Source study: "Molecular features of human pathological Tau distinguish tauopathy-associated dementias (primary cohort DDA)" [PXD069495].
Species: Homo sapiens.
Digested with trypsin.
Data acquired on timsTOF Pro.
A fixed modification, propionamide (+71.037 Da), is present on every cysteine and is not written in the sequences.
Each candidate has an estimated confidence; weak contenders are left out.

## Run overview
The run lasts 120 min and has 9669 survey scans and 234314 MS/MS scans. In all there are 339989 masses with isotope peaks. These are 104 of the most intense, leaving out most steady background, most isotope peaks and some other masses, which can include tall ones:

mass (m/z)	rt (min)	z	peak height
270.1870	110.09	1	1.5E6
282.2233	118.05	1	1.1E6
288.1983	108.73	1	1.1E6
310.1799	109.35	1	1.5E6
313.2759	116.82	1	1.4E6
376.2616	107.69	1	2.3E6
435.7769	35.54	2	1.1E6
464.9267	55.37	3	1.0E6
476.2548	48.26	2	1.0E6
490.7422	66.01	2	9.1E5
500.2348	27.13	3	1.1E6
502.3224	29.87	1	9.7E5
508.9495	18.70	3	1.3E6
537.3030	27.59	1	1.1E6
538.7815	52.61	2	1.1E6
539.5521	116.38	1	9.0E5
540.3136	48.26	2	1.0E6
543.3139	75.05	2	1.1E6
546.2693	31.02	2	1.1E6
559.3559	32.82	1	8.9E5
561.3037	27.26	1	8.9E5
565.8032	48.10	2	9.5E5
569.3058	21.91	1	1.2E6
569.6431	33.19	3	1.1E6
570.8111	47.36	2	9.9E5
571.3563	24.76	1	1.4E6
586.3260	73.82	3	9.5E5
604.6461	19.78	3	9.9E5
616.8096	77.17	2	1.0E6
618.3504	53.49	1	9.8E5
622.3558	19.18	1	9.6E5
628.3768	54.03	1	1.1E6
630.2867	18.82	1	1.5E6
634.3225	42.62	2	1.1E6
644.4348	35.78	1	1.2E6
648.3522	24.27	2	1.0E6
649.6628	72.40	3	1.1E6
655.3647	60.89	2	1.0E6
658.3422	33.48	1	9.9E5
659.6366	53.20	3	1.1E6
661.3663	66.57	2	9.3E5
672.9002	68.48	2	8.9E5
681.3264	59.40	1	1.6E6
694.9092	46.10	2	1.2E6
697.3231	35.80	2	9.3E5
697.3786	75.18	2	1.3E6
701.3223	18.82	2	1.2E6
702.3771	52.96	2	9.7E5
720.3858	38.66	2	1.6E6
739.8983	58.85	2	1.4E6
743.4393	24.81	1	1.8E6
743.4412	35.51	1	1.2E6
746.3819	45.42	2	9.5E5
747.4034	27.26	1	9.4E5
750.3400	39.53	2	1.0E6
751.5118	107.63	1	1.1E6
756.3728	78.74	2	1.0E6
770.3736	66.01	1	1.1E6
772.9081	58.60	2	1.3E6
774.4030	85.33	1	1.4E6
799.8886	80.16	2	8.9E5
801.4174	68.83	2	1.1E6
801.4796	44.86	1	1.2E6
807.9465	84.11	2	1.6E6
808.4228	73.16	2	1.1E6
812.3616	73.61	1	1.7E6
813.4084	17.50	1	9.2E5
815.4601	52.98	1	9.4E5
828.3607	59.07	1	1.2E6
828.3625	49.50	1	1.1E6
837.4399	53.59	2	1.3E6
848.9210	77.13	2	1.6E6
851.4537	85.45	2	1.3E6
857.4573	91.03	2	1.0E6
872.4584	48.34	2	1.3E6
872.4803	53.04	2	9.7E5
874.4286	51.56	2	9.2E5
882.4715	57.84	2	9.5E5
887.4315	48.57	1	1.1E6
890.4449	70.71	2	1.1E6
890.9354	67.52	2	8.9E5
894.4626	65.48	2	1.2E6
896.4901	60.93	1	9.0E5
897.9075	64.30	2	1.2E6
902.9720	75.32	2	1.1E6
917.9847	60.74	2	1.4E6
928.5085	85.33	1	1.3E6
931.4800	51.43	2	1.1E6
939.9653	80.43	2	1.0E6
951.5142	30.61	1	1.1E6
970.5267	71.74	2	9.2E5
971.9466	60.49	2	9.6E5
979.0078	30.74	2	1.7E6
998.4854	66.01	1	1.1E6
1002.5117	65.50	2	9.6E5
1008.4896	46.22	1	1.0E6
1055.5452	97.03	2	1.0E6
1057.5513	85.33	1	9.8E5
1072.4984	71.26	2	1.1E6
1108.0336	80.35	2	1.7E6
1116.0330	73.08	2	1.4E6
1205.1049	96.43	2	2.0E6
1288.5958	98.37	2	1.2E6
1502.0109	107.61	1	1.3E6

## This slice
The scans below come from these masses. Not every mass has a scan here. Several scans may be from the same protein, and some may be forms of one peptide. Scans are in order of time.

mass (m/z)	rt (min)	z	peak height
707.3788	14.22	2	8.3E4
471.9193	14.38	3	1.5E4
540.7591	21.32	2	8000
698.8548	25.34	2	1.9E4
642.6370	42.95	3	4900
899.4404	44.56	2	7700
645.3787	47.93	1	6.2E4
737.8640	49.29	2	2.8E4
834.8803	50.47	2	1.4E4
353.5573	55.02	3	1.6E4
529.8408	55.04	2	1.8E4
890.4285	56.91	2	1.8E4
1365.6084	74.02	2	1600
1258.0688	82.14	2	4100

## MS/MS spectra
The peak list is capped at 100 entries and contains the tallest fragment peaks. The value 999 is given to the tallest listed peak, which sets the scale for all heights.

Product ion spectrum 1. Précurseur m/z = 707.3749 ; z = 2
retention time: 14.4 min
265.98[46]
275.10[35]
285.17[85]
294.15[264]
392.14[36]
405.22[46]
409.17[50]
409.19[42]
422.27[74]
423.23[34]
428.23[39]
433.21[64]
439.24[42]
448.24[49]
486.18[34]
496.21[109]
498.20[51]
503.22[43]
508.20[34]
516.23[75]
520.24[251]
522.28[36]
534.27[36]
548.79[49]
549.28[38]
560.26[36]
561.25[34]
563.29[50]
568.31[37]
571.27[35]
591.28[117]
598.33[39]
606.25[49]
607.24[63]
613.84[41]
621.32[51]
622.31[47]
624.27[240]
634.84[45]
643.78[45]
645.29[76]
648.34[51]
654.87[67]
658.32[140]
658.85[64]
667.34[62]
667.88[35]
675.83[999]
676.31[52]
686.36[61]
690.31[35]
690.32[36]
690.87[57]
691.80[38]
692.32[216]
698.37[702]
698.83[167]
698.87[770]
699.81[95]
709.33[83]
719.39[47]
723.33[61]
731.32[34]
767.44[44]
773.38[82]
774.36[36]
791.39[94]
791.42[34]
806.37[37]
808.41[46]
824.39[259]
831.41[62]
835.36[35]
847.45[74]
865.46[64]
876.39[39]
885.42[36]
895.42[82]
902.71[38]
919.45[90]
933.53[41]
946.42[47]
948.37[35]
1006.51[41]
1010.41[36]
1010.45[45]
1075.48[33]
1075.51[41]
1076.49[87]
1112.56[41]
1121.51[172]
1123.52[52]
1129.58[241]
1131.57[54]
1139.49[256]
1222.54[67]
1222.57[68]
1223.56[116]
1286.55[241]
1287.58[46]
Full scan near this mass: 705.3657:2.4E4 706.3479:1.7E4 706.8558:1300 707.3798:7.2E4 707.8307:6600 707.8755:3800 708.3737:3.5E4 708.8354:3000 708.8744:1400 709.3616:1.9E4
Peaks accounted for: 448.24 y3, 549.28 y4, 719.39 y6, 847.45 y7, 1129.58 y10, 285.17 b2, 439.24 b4, 865.46 b8, 1112.56 y10-NH3, 634.84 y11-NH3²⁺, 1123.52 b10-NH3, 698.37 p-H2O²⁺, 698.87 p-NH3²⁺
Top hit: QRPGQQVATCVR
Chance of being right: 99%
Also possible: -
Protein: Cold shock domain-containing protein E1 (CSDE1, O75534)
Likely interfering peptide: KFEDATVQSDM[+15.9949]K, 2+, precursor 707.83. Ions: 294.15 y2, 496.21 y4, 520.24 b4, 591.28 b5, 624.27 y5, 723.33 y6, 791.39 b7, 824.39 y7, 895.42 y8, 919.45 b8, 1010.45 y9, 1121.51 b10, 1139.49 y10, 1286.55 y11

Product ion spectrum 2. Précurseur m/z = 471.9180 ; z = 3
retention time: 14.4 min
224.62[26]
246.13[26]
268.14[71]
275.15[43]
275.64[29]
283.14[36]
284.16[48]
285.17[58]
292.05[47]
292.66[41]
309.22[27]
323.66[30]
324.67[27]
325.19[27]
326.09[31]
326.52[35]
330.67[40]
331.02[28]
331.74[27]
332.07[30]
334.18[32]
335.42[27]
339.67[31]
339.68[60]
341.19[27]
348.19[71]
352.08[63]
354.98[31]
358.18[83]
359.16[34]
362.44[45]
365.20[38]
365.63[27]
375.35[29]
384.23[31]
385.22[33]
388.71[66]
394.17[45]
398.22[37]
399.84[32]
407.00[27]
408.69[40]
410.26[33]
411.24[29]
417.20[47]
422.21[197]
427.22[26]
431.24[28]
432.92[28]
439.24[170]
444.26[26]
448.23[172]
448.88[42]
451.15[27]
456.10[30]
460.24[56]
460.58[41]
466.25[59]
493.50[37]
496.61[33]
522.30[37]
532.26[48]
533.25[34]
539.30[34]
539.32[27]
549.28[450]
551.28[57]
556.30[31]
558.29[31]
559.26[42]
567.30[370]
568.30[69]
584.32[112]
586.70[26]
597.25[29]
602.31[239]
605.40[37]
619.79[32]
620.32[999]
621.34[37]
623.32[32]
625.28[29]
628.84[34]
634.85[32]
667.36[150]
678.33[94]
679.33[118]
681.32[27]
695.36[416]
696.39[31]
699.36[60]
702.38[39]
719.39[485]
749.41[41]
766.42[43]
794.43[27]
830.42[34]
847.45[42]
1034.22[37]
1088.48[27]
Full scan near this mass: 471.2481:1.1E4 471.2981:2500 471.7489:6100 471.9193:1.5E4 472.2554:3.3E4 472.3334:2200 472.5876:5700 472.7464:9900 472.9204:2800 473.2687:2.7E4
Same neutral mass as scan 1, at another charge and at about the same time. Shared peaks include scan 1's b2, b4, y3, y4, y6 and y7.
Peaks accounted for: 448.23 y3, 224.62 y3²⁺, 549.28 y4, 275.15 y4²⁺, 620.32 y5, 719.39 y6, 847.45 y7, 285.17 b2, 439.24 b4, 567.30 b5, 284.16 b5²⁺, 695.36 b6, 348.19 b6²⁺, 794.43 b7, 532.26 y4-NH3, 602.31 y5-H2O, 830.42 y7-NH3, 268.14 b2-NH3, 365.20 b3-NH3, 422.21 b4-NH3, 275.64 b5-NH3²⁺, 678.33 b6-NH3, 339.67 b6-NH3²⁺, 388.71 b7-H2O²⁺, 539.30 a5, 667.36 a6, 466.25 p-NH3³⁺, 283.14 int. PGQ
Top hit: QRPGQQVATCVR
Chance of being right: 99%
Also possible: -
Protein: Cold shock domain-containing protein E1 (CSDE1, O75534)

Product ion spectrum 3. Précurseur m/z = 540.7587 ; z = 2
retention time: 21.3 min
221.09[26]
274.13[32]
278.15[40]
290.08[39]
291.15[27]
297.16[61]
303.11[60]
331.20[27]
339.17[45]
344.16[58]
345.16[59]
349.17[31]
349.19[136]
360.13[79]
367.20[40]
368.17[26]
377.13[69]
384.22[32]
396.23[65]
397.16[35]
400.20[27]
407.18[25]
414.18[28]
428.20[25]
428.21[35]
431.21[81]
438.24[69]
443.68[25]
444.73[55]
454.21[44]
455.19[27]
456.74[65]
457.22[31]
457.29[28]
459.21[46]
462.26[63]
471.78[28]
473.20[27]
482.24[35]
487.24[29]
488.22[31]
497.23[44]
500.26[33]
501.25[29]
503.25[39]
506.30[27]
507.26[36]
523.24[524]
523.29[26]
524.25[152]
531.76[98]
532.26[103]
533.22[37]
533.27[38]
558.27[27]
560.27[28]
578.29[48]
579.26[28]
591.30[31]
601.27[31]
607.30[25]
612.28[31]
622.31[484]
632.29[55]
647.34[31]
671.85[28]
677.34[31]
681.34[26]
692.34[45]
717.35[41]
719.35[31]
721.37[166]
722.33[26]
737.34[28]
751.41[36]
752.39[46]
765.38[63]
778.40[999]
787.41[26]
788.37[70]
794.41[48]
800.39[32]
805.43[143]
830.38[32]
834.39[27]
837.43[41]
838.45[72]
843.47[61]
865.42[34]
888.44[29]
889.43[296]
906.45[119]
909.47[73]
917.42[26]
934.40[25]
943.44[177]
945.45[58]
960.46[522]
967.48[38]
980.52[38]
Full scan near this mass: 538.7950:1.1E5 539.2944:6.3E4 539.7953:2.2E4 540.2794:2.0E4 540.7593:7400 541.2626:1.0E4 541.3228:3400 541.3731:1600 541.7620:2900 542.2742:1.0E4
Peaks accounted for: 278.15 y2, 349.19 y3, 523.24 y4, 622.31 y5, 721.37 y6, 778.40 y7, 906.45 y8, 303.11 b2, 360.13 b3, 459.21 b4, 558.27 b5, 934.40 b8, 889.43 y8-NH3, 431.21 a4, 274.13 int. VC, 345.16 int. VCA, 377.13 int. CAM, 384.22 int. QGVV
Top hit: CQGVVCAMK
Chance of being right: 99%
Also possible: -
Protein: Cold shock domain-containing protein E1 (CSDE1, O75534)

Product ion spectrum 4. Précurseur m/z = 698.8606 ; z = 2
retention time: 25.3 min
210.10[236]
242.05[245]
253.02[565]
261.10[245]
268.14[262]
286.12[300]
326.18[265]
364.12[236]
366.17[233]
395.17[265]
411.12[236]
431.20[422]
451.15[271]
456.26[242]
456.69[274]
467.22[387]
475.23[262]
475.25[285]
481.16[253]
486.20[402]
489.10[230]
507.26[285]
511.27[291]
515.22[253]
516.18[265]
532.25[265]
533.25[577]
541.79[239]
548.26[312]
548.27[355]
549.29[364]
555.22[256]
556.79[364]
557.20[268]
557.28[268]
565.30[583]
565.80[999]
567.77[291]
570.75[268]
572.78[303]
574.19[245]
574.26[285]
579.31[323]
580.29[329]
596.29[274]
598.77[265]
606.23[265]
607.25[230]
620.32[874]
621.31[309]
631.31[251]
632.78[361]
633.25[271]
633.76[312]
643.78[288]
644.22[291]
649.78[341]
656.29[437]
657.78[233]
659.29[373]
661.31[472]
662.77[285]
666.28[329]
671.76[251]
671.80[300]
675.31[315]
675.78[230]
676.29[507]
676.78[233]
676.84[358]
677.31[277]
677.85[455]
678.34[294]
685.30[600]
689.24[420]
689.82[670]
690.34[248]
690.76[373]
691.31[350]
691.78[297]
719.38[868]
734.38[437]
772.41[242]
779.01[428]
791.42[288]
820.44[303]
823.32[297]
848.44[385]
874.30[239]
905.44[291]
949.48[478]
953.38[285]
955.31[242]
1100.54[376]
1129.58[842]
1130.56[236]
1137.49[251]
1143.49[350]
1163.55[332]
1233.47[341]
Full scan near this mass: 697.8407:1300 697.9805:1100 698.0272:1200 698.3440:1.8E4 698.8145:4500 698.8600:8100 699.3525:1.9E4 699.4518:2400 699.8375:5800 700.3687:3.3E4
Against scan 2, the neutral mass is about 17.03 Da lighter. Shared peaks include scan 2's y4, y5 and y6. Shifted by that mass: scan 2's b2 to 268.14, b6 to 678.34.
Peaks accounted for: 549.29 y4, 620.32 y5, 719.38 y6, 1129.58 y10, 565.30 y10²⁺, 268.14 b2, 678.34 b6, 848.44 b8, 949.48 b9, 475.25 b9²⁺, 431.20 y3-NH3, 556.79 y10-NH3²⁺, 532.25 b5-H2O, 533.25 b5-NH3, 661.31 b6-NH3, 820.44 a8, 690.34 p-NH3²⁺
Top hit: [-17.0265]-QRPGQQVATCVR
Chance of being right: 90%
Also possible: -
Protein: Cold shock domain-containing protein E1 (CSDE1, O75534)

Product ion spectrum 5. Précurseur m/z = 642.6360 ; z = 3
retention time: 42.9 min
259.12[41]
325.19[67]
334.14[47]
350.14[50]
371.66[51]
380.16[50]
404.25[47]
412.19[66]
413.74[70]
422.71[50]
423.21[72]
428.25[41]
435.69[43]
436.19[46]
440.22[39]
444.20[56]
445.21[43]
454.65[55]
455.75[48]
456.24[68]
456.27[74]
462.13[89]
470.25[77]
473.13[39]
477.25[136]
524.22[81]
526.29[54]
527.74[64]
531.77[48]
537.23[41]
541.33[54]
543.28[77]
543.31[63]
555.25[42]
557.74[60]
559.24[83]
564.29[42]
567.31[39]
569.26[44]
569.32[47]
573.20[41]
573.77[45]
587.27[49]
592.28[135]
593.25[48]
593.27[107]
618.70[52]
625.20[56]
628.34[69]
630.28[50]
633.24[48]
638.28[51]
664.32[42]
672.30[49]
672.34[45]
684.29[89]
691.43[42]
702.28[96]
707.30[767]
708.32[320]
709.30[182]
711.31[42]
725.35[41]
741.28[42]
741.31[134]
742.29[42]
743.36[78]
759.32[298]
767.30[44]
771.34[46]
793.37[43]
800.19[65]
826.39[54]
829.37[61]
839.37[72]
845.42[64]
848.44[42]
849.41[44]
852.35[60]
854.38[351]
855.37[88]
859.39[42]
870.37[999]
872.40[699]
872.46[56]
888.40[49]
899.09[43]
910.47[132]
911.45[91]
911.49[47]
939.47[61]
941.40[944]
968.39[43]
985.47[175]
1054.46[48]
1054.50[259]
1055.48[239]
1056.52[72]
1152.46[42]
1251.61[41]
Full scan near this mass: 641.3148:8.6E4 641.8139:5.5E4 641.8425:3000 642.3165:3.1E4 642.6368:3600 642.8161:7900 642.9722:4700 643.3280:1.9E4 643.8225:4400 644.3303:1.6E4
Peaks accounted for: 477.25 y4, 592.28 y5, 707.30 y6, 870.37 y7, 435.69 y7²⁺, 941.40 y8, 1054.50 y9, 527.74 y9²⁺, 587.27 b5, 702.28 b6, 759.32 b7, 380.16 b7²⁺, 872.40 b8, 985.47 b9, 1056.52 b10, 852.35 y7-H2O, 440.22 b4-H2O, 569.26 b5-H2O, 684.29 b6-H2O, 741.31 b7-H2O, 742.29 b7-NH3, 854.38 b8-H2O, 855.37 b8-NH3, 350.14 int. AYD, 462.13 int. DDCG, 436.19 y7²⁺ iso1
Top hit: EKEAEDGIIAYDDCGVK
Chance of being right: 99%
Also possible: -
Protein: Cold shock domain-containing protein E1 (CSDE1, O75534)

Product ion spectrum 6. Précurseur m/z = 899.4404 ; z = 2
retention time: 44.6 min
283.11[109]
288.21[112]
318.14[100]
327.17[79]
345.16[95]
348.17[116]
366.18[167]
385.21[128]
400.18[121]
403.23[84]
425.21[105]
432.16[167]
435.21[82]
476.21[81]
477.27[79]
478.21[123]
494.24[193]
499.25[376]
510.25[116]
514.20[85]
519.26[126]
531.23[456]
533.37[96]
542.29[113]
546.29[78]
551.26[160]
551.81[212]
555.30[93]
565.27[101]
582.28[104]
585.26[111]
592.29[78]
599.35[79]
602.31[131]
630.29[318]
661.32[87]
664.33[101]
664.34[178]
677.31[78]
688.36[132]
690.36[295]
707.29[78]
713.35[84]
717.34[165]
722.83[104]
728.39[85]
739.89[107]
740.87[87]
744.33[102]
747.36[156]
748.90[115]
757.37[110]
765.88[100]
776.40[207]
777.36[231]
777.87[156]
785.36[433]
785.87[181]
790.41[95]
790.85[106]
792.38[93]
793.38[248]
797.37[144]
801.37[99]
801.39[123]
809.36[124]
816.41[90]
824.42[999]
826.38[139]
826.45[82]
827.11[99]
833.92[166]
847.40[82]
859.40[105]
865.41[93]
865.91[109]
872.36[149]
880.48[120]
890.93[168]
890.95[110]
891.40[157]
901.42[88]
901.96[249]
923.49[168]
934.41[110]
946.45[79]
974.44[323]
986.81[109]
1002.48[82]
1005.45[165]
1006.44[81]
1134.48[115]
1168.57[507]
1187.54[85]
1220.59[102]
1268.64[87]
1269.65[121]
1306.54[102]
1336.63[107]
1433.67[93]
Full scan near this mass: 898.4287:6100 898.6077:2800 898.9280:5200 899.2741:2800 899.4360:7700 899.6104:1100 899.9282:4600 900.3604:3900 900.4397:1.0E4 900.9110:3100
Peaks accounted for: 824.42 y7, 923.49 y8, 1168.57 y10, 776.40 y14²⁺, 833.92 y15²⁺, 432.16 b4, 531.23 b5, 630.29 b6, 974.44 b9, 826.38 b15²⁺, 514.20 b5-NH3, 890.93 p-NH3²⁺, 345.16 int. VCA, 400.18 int. N[+0.9840]GQV
Top hit: MN[+0.9840]GQVVCAVPHNLESK
Chance of being right: 98%
Also possible: -
Protein: Cold shock domain-containing protein E1 (CSDE1, O75534)

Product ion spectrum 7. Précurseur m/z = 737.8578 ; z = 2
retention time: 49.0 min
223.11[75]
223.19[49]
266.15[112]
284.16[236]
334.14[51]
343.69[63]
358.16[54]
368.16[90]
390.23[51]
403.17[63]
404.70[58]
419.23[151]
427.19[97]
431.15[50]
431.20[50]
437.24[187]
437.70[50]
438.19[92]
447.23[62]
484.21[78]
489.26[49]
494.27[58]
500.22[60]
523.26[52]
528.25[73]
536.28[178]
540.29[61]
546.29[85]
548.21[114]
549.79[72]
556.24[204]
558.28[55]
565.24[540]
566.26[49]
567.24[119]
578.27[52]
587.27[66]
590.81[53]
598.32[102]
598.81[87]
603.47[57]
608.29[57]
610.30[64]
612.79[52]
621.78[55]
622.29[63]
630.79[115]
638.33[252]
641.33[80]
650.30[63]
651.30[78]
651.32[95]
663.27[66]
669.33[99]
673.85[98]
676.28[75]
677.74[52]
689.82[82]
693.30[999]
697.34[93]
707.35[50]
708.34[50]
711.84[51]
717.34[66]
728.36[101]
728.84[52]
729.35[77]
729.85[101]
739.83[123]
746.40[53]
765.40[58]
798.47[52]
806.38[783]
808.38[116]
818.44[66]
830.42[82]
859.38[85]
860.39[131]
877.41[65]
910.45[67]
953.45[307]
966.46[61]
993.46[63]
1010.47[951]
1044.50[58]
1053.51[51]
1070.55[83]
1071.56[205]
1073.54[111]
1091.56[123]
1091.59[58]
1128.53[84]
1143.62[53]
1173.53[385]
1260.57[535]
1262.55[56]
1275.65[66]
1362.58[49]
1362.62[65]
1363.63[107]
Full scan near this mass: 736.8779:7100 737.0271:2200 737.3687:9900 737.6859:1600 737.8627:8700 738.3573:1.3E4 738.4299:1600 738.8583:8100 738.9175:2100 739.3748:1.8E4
Peaks accounted for: 565.24 y4, 693.30 y5, 806.38 y6, 953.45 y7, 1010.47 y8, 1173.53 y9, 587.27 y9²⁺, 1260.57 y10, 630.79 y10²⁺, 548.21 y4-NH3, 676.28 y5-NH3, 578.27 y9-H2O²⁺, 621.78 y10-H2O²⁺, 651.32 b6-H2O, 368.16 int. YGF
Top hit: LTSYGFIQCSER
Chance of being right: 99%
Also possible: -
Protein: Cold shock domain-containing protein E1 (CSDE1, O75534)

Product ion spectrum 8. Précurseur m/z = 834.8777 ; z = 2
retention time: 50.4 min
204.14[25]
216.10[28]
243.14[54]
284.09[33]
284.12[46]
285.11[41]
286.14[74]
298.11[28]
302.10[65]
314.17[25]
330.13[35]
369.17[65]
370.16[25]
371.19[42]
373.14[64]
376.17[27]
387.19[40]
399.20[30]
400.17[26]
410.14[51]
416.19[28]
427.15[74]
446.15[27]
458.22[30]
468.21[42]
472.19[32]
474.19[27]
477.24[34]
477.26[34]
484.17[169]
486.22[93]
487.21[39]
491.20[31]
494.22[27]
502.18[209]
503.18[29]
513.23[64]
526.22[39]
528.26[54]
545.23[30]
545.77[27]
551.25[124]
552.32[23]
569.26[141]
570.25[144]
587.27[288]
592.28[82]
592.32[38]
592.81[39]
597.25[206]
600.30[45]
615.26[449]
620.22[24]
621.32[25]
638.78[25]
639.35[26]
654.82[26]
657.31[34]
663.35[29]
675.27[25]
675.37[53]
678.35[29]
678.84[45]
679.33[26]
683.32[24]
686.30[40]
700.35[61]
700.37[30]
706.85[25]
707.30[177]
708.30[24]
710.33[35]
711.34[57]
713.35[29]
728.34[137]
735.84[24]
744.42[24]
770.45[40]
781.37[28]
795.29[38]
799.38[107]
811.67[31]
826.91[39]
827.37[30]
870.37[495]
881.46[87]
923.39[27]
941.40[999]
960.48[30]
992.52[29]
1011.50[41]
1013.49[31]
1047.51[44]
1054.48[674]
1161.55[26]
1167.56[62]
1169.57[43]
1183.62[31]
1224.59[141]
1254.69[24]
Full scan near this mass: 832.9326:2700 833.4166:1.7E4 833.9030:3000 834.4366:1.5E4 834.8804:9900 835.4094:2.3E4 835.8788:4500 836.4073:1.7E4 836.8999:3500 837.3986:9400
Relative to scan 5, this peptide measures about 257.15 Da lighter. Shared peaks include scan 5's y4, y5, y6, y7, y8 and y9. Shifted by that mass: scan 5's b5 to 330.13 (b3 here), b7 to 502.18 (b5 here), b8 to 615.26 (b6 here), b9 to 728.34 (b7 here), b10 to 799.38 (b8 here).
Peaks accounted for: 477.26 y4, 592.28 y5, 707.30 y6, 870.37 y7, 941.40 y8, 1054.48 y9, 1167.56 y10, 1224.59 y11, 330.13 b3, 502.18 b5, 615.26 b6, 728.34 b7, 799.38 b8, 923.39 y8-H2O, 427.15 b4-H2O, 484.17 b5-H2O, 597.25 b6-H2O, 710.33 b7-H2O, 781.37 b8-H2O, 587.27 a6, 700.35 a7, 302.10 int. EDG
Top hit: EAEDGIIAYDDCGVK
Chance of being right: 99%
Also possible: -
Protein: Cold shock domain-containing protein E1 (CSDE1, O75534)

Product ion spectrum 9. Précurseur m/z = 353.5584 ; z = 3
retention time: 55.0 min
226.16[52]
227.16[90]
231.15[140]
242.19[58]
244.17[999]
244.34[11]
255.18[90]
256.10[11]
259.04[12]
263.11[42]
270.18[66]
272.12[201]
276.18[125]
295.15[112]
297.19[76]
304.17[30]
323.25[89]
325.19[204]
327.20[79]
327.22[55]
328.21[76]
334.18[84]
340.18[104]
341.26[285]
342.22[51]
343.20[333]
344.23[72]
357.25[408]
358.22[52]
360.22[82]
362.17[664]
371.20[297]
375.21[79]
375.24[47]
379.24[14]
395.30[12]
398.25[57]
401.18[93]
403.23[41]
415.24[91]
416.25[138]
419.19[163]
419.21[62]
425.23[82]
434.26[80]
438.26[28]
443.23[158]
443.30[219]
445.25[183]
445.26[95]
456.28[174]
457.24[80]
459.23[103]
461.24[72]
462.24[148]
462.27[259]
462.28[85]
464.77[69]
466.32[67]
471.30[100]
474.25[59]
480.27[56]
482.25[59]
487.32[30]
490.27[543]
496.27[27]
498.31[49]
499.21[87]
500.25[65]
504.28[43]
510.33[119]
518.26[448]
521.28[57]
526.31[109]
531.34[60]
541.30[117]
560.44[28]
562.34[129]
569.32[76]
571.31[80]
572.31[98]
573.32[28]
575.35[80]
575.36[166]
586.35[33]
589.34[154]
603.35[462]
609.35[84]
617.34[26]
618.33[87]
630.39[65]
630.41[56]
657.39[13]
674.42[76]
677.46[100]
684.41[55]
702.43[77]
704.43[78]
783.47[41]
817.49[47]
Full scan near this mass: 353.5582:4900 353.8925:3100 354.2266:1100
Peaks accounted for: 244.17 y2, 357.25 y3, 817.49 y7, 242.19 b2, 341.26 b3, 456.28 b4, 603.35 b5, 702.43 b6, 226.16 y2-H2O, 464.77 y8-NH3²⁺, 323.25 b3-H2O, 684.41 b6-H2O, 343.20 b6-NH3²⁺, 575.36 a5, 674.42 a6, 362.17 int. VDF, 461.24 int. VDFV, 490.27 int. KVDF
Top hit: IKVDFVIPK
Chance of being right: 99%
Also possible: -
Protein: Cold shock domain-containing protein E1 (CSDE1, O75534)

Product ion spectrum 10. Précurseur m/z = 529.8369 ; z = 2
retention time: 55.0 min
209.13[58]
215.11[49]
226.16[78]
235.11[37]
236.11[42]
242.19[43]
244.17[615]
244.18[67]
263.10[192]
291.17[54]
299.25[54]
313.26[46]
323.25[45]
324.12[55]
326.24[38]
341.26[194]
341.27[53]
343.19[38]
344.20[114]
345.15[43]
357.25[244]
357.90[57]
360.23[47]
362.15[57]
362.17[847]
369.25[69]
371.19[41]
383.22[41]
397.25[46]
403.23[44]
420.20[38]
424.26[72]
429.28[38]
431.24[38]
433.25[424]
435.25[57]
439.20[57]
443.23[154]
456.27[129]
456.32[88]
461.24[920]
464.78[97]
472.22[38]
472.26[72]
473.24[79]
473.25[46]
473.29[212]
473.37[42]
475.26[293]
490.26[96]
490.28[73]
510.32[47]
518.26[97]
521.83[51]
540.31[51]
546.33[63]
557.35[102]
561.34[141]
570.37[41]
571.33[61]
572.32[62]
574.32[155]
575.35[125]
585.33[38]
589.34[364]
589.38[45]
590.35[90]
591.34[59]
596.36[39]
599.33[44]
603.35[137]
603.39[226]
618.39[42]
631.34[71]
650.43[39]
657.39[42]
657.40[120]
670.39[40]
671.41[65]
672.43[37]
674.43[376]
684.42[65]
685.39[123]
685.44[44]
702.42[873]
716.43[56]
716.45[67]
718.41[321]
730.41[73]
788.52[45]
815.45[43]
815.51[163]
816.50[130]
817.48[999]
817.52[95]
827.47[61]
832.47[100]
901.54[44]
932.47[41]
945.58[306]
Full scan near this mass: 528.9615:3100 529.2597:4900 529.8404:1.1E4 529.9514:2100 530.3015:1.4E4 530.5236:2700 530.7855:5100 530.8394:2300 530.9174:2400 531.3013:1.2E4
Same neutral mass as scan 9, at another charge and at about the same time. Shared peaks include scan 9's b3, b5, b6, y2, y3 and y7.
Peaks accounted for: 244.17 y2, 357.25 y3, 456.32 y4, 603.39 y5, 718.41 y6, 817.48 y7, 945.58 y8, 473.29 y8²⁺, 341.26 b3, 603.35 b5, 702.42 b6, 815.51 b7, 226.16 y2-H2O, 464.78 y8-NH3²⁺, 323.25 b3-H2O, 684.42 b6-H2O, 685.39 b6-NH3, 313.26 a3, 674.43 a6, 362.17 int. VDF, 461.24 int. VDFV, 475.26 int. DFVI, 490.26 int. KVDF
Top hit: IKVDFVIPK
Chance of being right: 99%
Also possible: -
Protein: Cold shock domain-containing protein E1 (CSDE1, O75534)

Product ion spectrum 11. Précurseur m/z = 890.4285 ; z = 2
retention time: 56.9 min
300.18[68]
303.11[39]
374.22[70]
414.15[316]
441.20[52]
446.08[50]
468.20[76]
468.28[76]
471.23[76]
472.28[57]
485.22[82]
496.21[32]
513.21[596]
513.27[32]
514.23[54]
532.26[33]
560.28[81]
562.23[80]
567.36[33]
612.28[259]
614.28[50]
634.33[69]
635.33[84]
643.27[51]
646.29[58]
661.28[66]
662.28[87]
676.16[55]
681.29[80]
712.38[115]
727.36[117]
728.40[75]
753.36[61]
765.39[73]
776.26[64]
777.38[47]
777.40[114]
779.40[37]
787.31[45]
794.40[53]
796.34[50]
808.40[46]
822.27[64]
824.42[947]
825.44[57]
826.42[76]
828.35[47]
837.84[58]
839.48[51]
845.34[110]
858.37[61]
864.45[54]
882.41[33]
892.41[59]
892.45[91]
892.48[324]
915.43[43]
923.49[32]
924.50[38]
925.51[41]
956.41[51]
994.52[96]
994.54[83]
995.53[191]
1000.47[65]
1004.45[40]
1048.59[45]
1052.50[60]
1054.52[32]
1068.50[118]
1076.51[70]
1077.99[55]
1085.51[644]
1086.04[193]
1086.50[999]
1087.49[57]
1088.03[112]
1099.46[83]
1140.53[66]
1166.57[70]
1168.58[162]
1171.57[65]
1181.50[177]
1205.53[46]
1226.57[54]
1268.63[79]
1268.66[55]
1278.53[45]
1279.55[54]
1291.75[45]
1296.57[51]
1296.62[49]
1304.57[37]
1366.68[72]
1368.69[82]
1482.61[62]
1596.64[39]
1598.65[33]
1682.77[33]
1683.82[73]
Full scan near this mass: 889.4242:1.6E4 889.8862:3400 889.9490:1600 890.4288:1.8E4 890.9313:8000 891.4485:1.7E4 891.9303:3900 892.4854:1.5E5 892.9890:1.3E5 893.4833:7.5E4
Peaks accounted for: 727.36 y6, 824.42 y7, 923.49 y8, 994.52 y9, 1168.58 y10, 634.33 y11²⁺, 303.11 b3, 414.15 b4, 513.21 b5, 612.28 b6, 1304.57 b12
Top hit: MNGQ[-17.0265]VVCAVPHNLESK
Chance of being right: 50%
Also possible: MN[-17.0265]GQVVCAVPHNLESK [25%]
The doubt is over which residue is modified.
Protein: Cold shock domain-containing protein E1 (CSDE1, O75534), if the peptide is right

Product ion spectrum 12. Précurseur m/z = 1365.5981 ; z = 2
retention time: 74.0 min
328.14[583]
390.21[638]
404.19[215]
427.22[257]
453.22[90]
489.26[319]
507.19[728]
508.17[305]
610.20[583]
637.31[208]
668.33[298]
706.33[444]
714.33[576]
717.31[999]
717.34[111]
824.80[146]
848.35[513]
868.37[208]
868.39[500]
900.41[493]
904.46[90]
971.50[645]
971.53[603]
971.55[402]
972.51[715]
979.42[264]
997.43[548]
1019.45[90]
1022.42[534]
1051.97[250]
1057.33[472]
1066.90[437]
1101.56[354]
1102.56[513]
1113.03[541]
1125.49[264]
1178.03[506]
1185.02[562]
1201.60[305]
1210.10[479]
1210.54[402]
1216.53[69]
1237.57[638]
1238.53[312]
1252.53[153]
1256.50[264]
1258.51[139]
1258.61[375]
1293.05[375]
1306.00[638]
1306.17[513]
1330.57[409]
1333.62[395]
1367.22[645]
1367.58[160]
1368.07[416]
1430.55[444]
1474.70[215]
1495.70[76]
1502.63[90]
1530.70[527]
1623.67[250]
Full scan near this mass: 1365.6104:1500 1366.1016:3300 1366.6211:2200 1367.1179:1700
Peaks accounted for: 971.53 y11, 1201.60 y13, 1474.70 y15, 507.19 b4, 717.31 b6, 848.35 b7, 1022.42 b8, 1256.50 b10, 1430.55 b11, 1333.62 p-CH4SO²⁺
Top hit: M[+15.9949]TEEPLMCAYCVTEPGAGSDVAGIK
Chance of being right: 90%
Also possible: -
Protein: Medium-chain specific acyl-CoA dehydrogenase, mitochondrial (ACADM, P11310)

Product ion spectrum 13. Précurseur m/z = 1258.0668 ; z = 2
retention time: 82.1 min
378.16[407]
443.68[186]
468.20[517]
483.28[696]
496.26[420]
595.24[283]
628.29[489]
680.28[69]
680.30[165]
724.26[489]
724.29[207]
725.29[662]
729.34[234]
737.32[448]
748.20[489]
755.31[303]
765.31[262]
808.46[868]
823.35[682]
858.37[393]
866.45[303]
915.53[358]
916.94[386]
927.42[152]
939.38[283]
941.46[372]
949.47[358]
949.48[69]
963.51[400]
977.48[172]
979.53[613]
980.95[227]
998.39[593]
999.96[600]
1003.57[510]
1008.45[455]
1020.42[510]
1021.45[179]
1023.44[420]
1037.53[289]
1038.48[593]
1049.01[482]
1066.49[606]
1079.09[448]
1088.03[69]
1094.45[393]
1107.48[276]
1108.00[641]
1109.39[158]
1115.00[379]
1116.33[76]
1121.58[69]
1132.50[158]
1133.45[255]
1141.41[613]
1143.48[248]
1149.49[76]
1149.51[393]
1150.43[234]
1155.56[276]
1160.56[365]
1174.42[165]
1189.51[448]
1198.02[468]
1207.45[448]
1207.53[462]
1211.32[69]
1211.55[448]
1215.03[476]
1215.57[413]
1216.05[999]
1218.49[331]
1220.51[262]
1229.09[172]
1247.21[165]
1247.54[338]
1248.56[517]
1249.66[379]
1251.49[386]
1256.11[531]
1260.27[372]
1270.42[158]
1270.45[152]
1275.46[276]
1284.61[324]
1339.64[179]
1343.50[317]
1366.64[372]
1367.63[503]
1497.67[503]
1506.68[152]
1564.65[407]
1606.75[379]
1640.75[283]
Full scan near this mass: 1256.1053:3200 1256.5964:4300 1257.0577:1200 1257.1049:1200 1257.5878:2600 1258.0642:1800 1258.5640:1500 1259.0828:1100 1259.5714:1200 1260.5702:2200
Peaks accounted for: 595.24 y5, 724.29 y6, 823.35 y7, 1366.64 y12, 1008.45 y17²⁺, 1107.48 y19²⁺, 628.29 b6, 729.34 b7, 858.37 b8, 1021.45 b9, 1149.51 b10, 1160.56 y10-H2O, 1132.50 b10-NH3, 1189.51 b11-NH3, 1367.63 y12 iso1
Top hit: SVDPTQTEYQGMIEIVEEGDM[+15.9949]K
Chance of being right: 90%
Also possible: -
Protein: Cold shock domain-containing protein E1 (CSDE1, O75534)

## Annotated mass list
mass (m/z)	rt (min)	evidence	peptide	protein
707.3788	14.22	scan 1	QRPGQQVATCVR	CSDE1
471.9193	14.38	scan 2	QRPGQQVATCVR	CSDE1
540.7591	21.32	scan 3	CQGVVCAMK	CSDE1
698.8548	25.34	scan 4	[-17.0265]-QRPGQQVATCVR	CSDE1
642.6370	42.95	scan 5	EKEAEDGIIAYDDCGVK	CSDE1
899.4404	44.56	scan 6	MN[+0.9840]GQVVCAVPHNLESK	CSDE1
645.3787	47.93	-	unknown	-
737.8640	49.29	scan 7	LTSYGFIQCSER	CSDE1
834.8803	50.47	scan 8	EAEDGIIAYDDCGVK	CSDE1
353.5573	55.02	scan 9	IKVDFVIPK	CSDE1
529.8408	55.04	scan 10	IKVDFVIPK	CSDE1
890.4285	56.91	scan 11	MNGQ[-17.0265]VVCAVPHNLESK (only a guess)	CSDE1, if the peptide is right
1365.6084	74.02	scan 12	M[+15.9949]TEEPLMCAYCVTEPGAGSDVAGIK	ACADM
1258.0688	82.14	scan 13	SVDPTQTEYQGMIEIVEEGDM[+15.9949]K	CSDE1

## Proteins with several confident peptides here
- Scans 1, 2, 3, 4, 5, 6, 7, 8, 9, 10 and 13: 8 peptides of Cold shock domain-containing protein E1 (CSDE1, O75534). These scans cover residues 34-45, 100-115, 186-194, 287-295, 451-467, 497-508 and 607-628 of its 798 residues. Scan 11 may belong here too.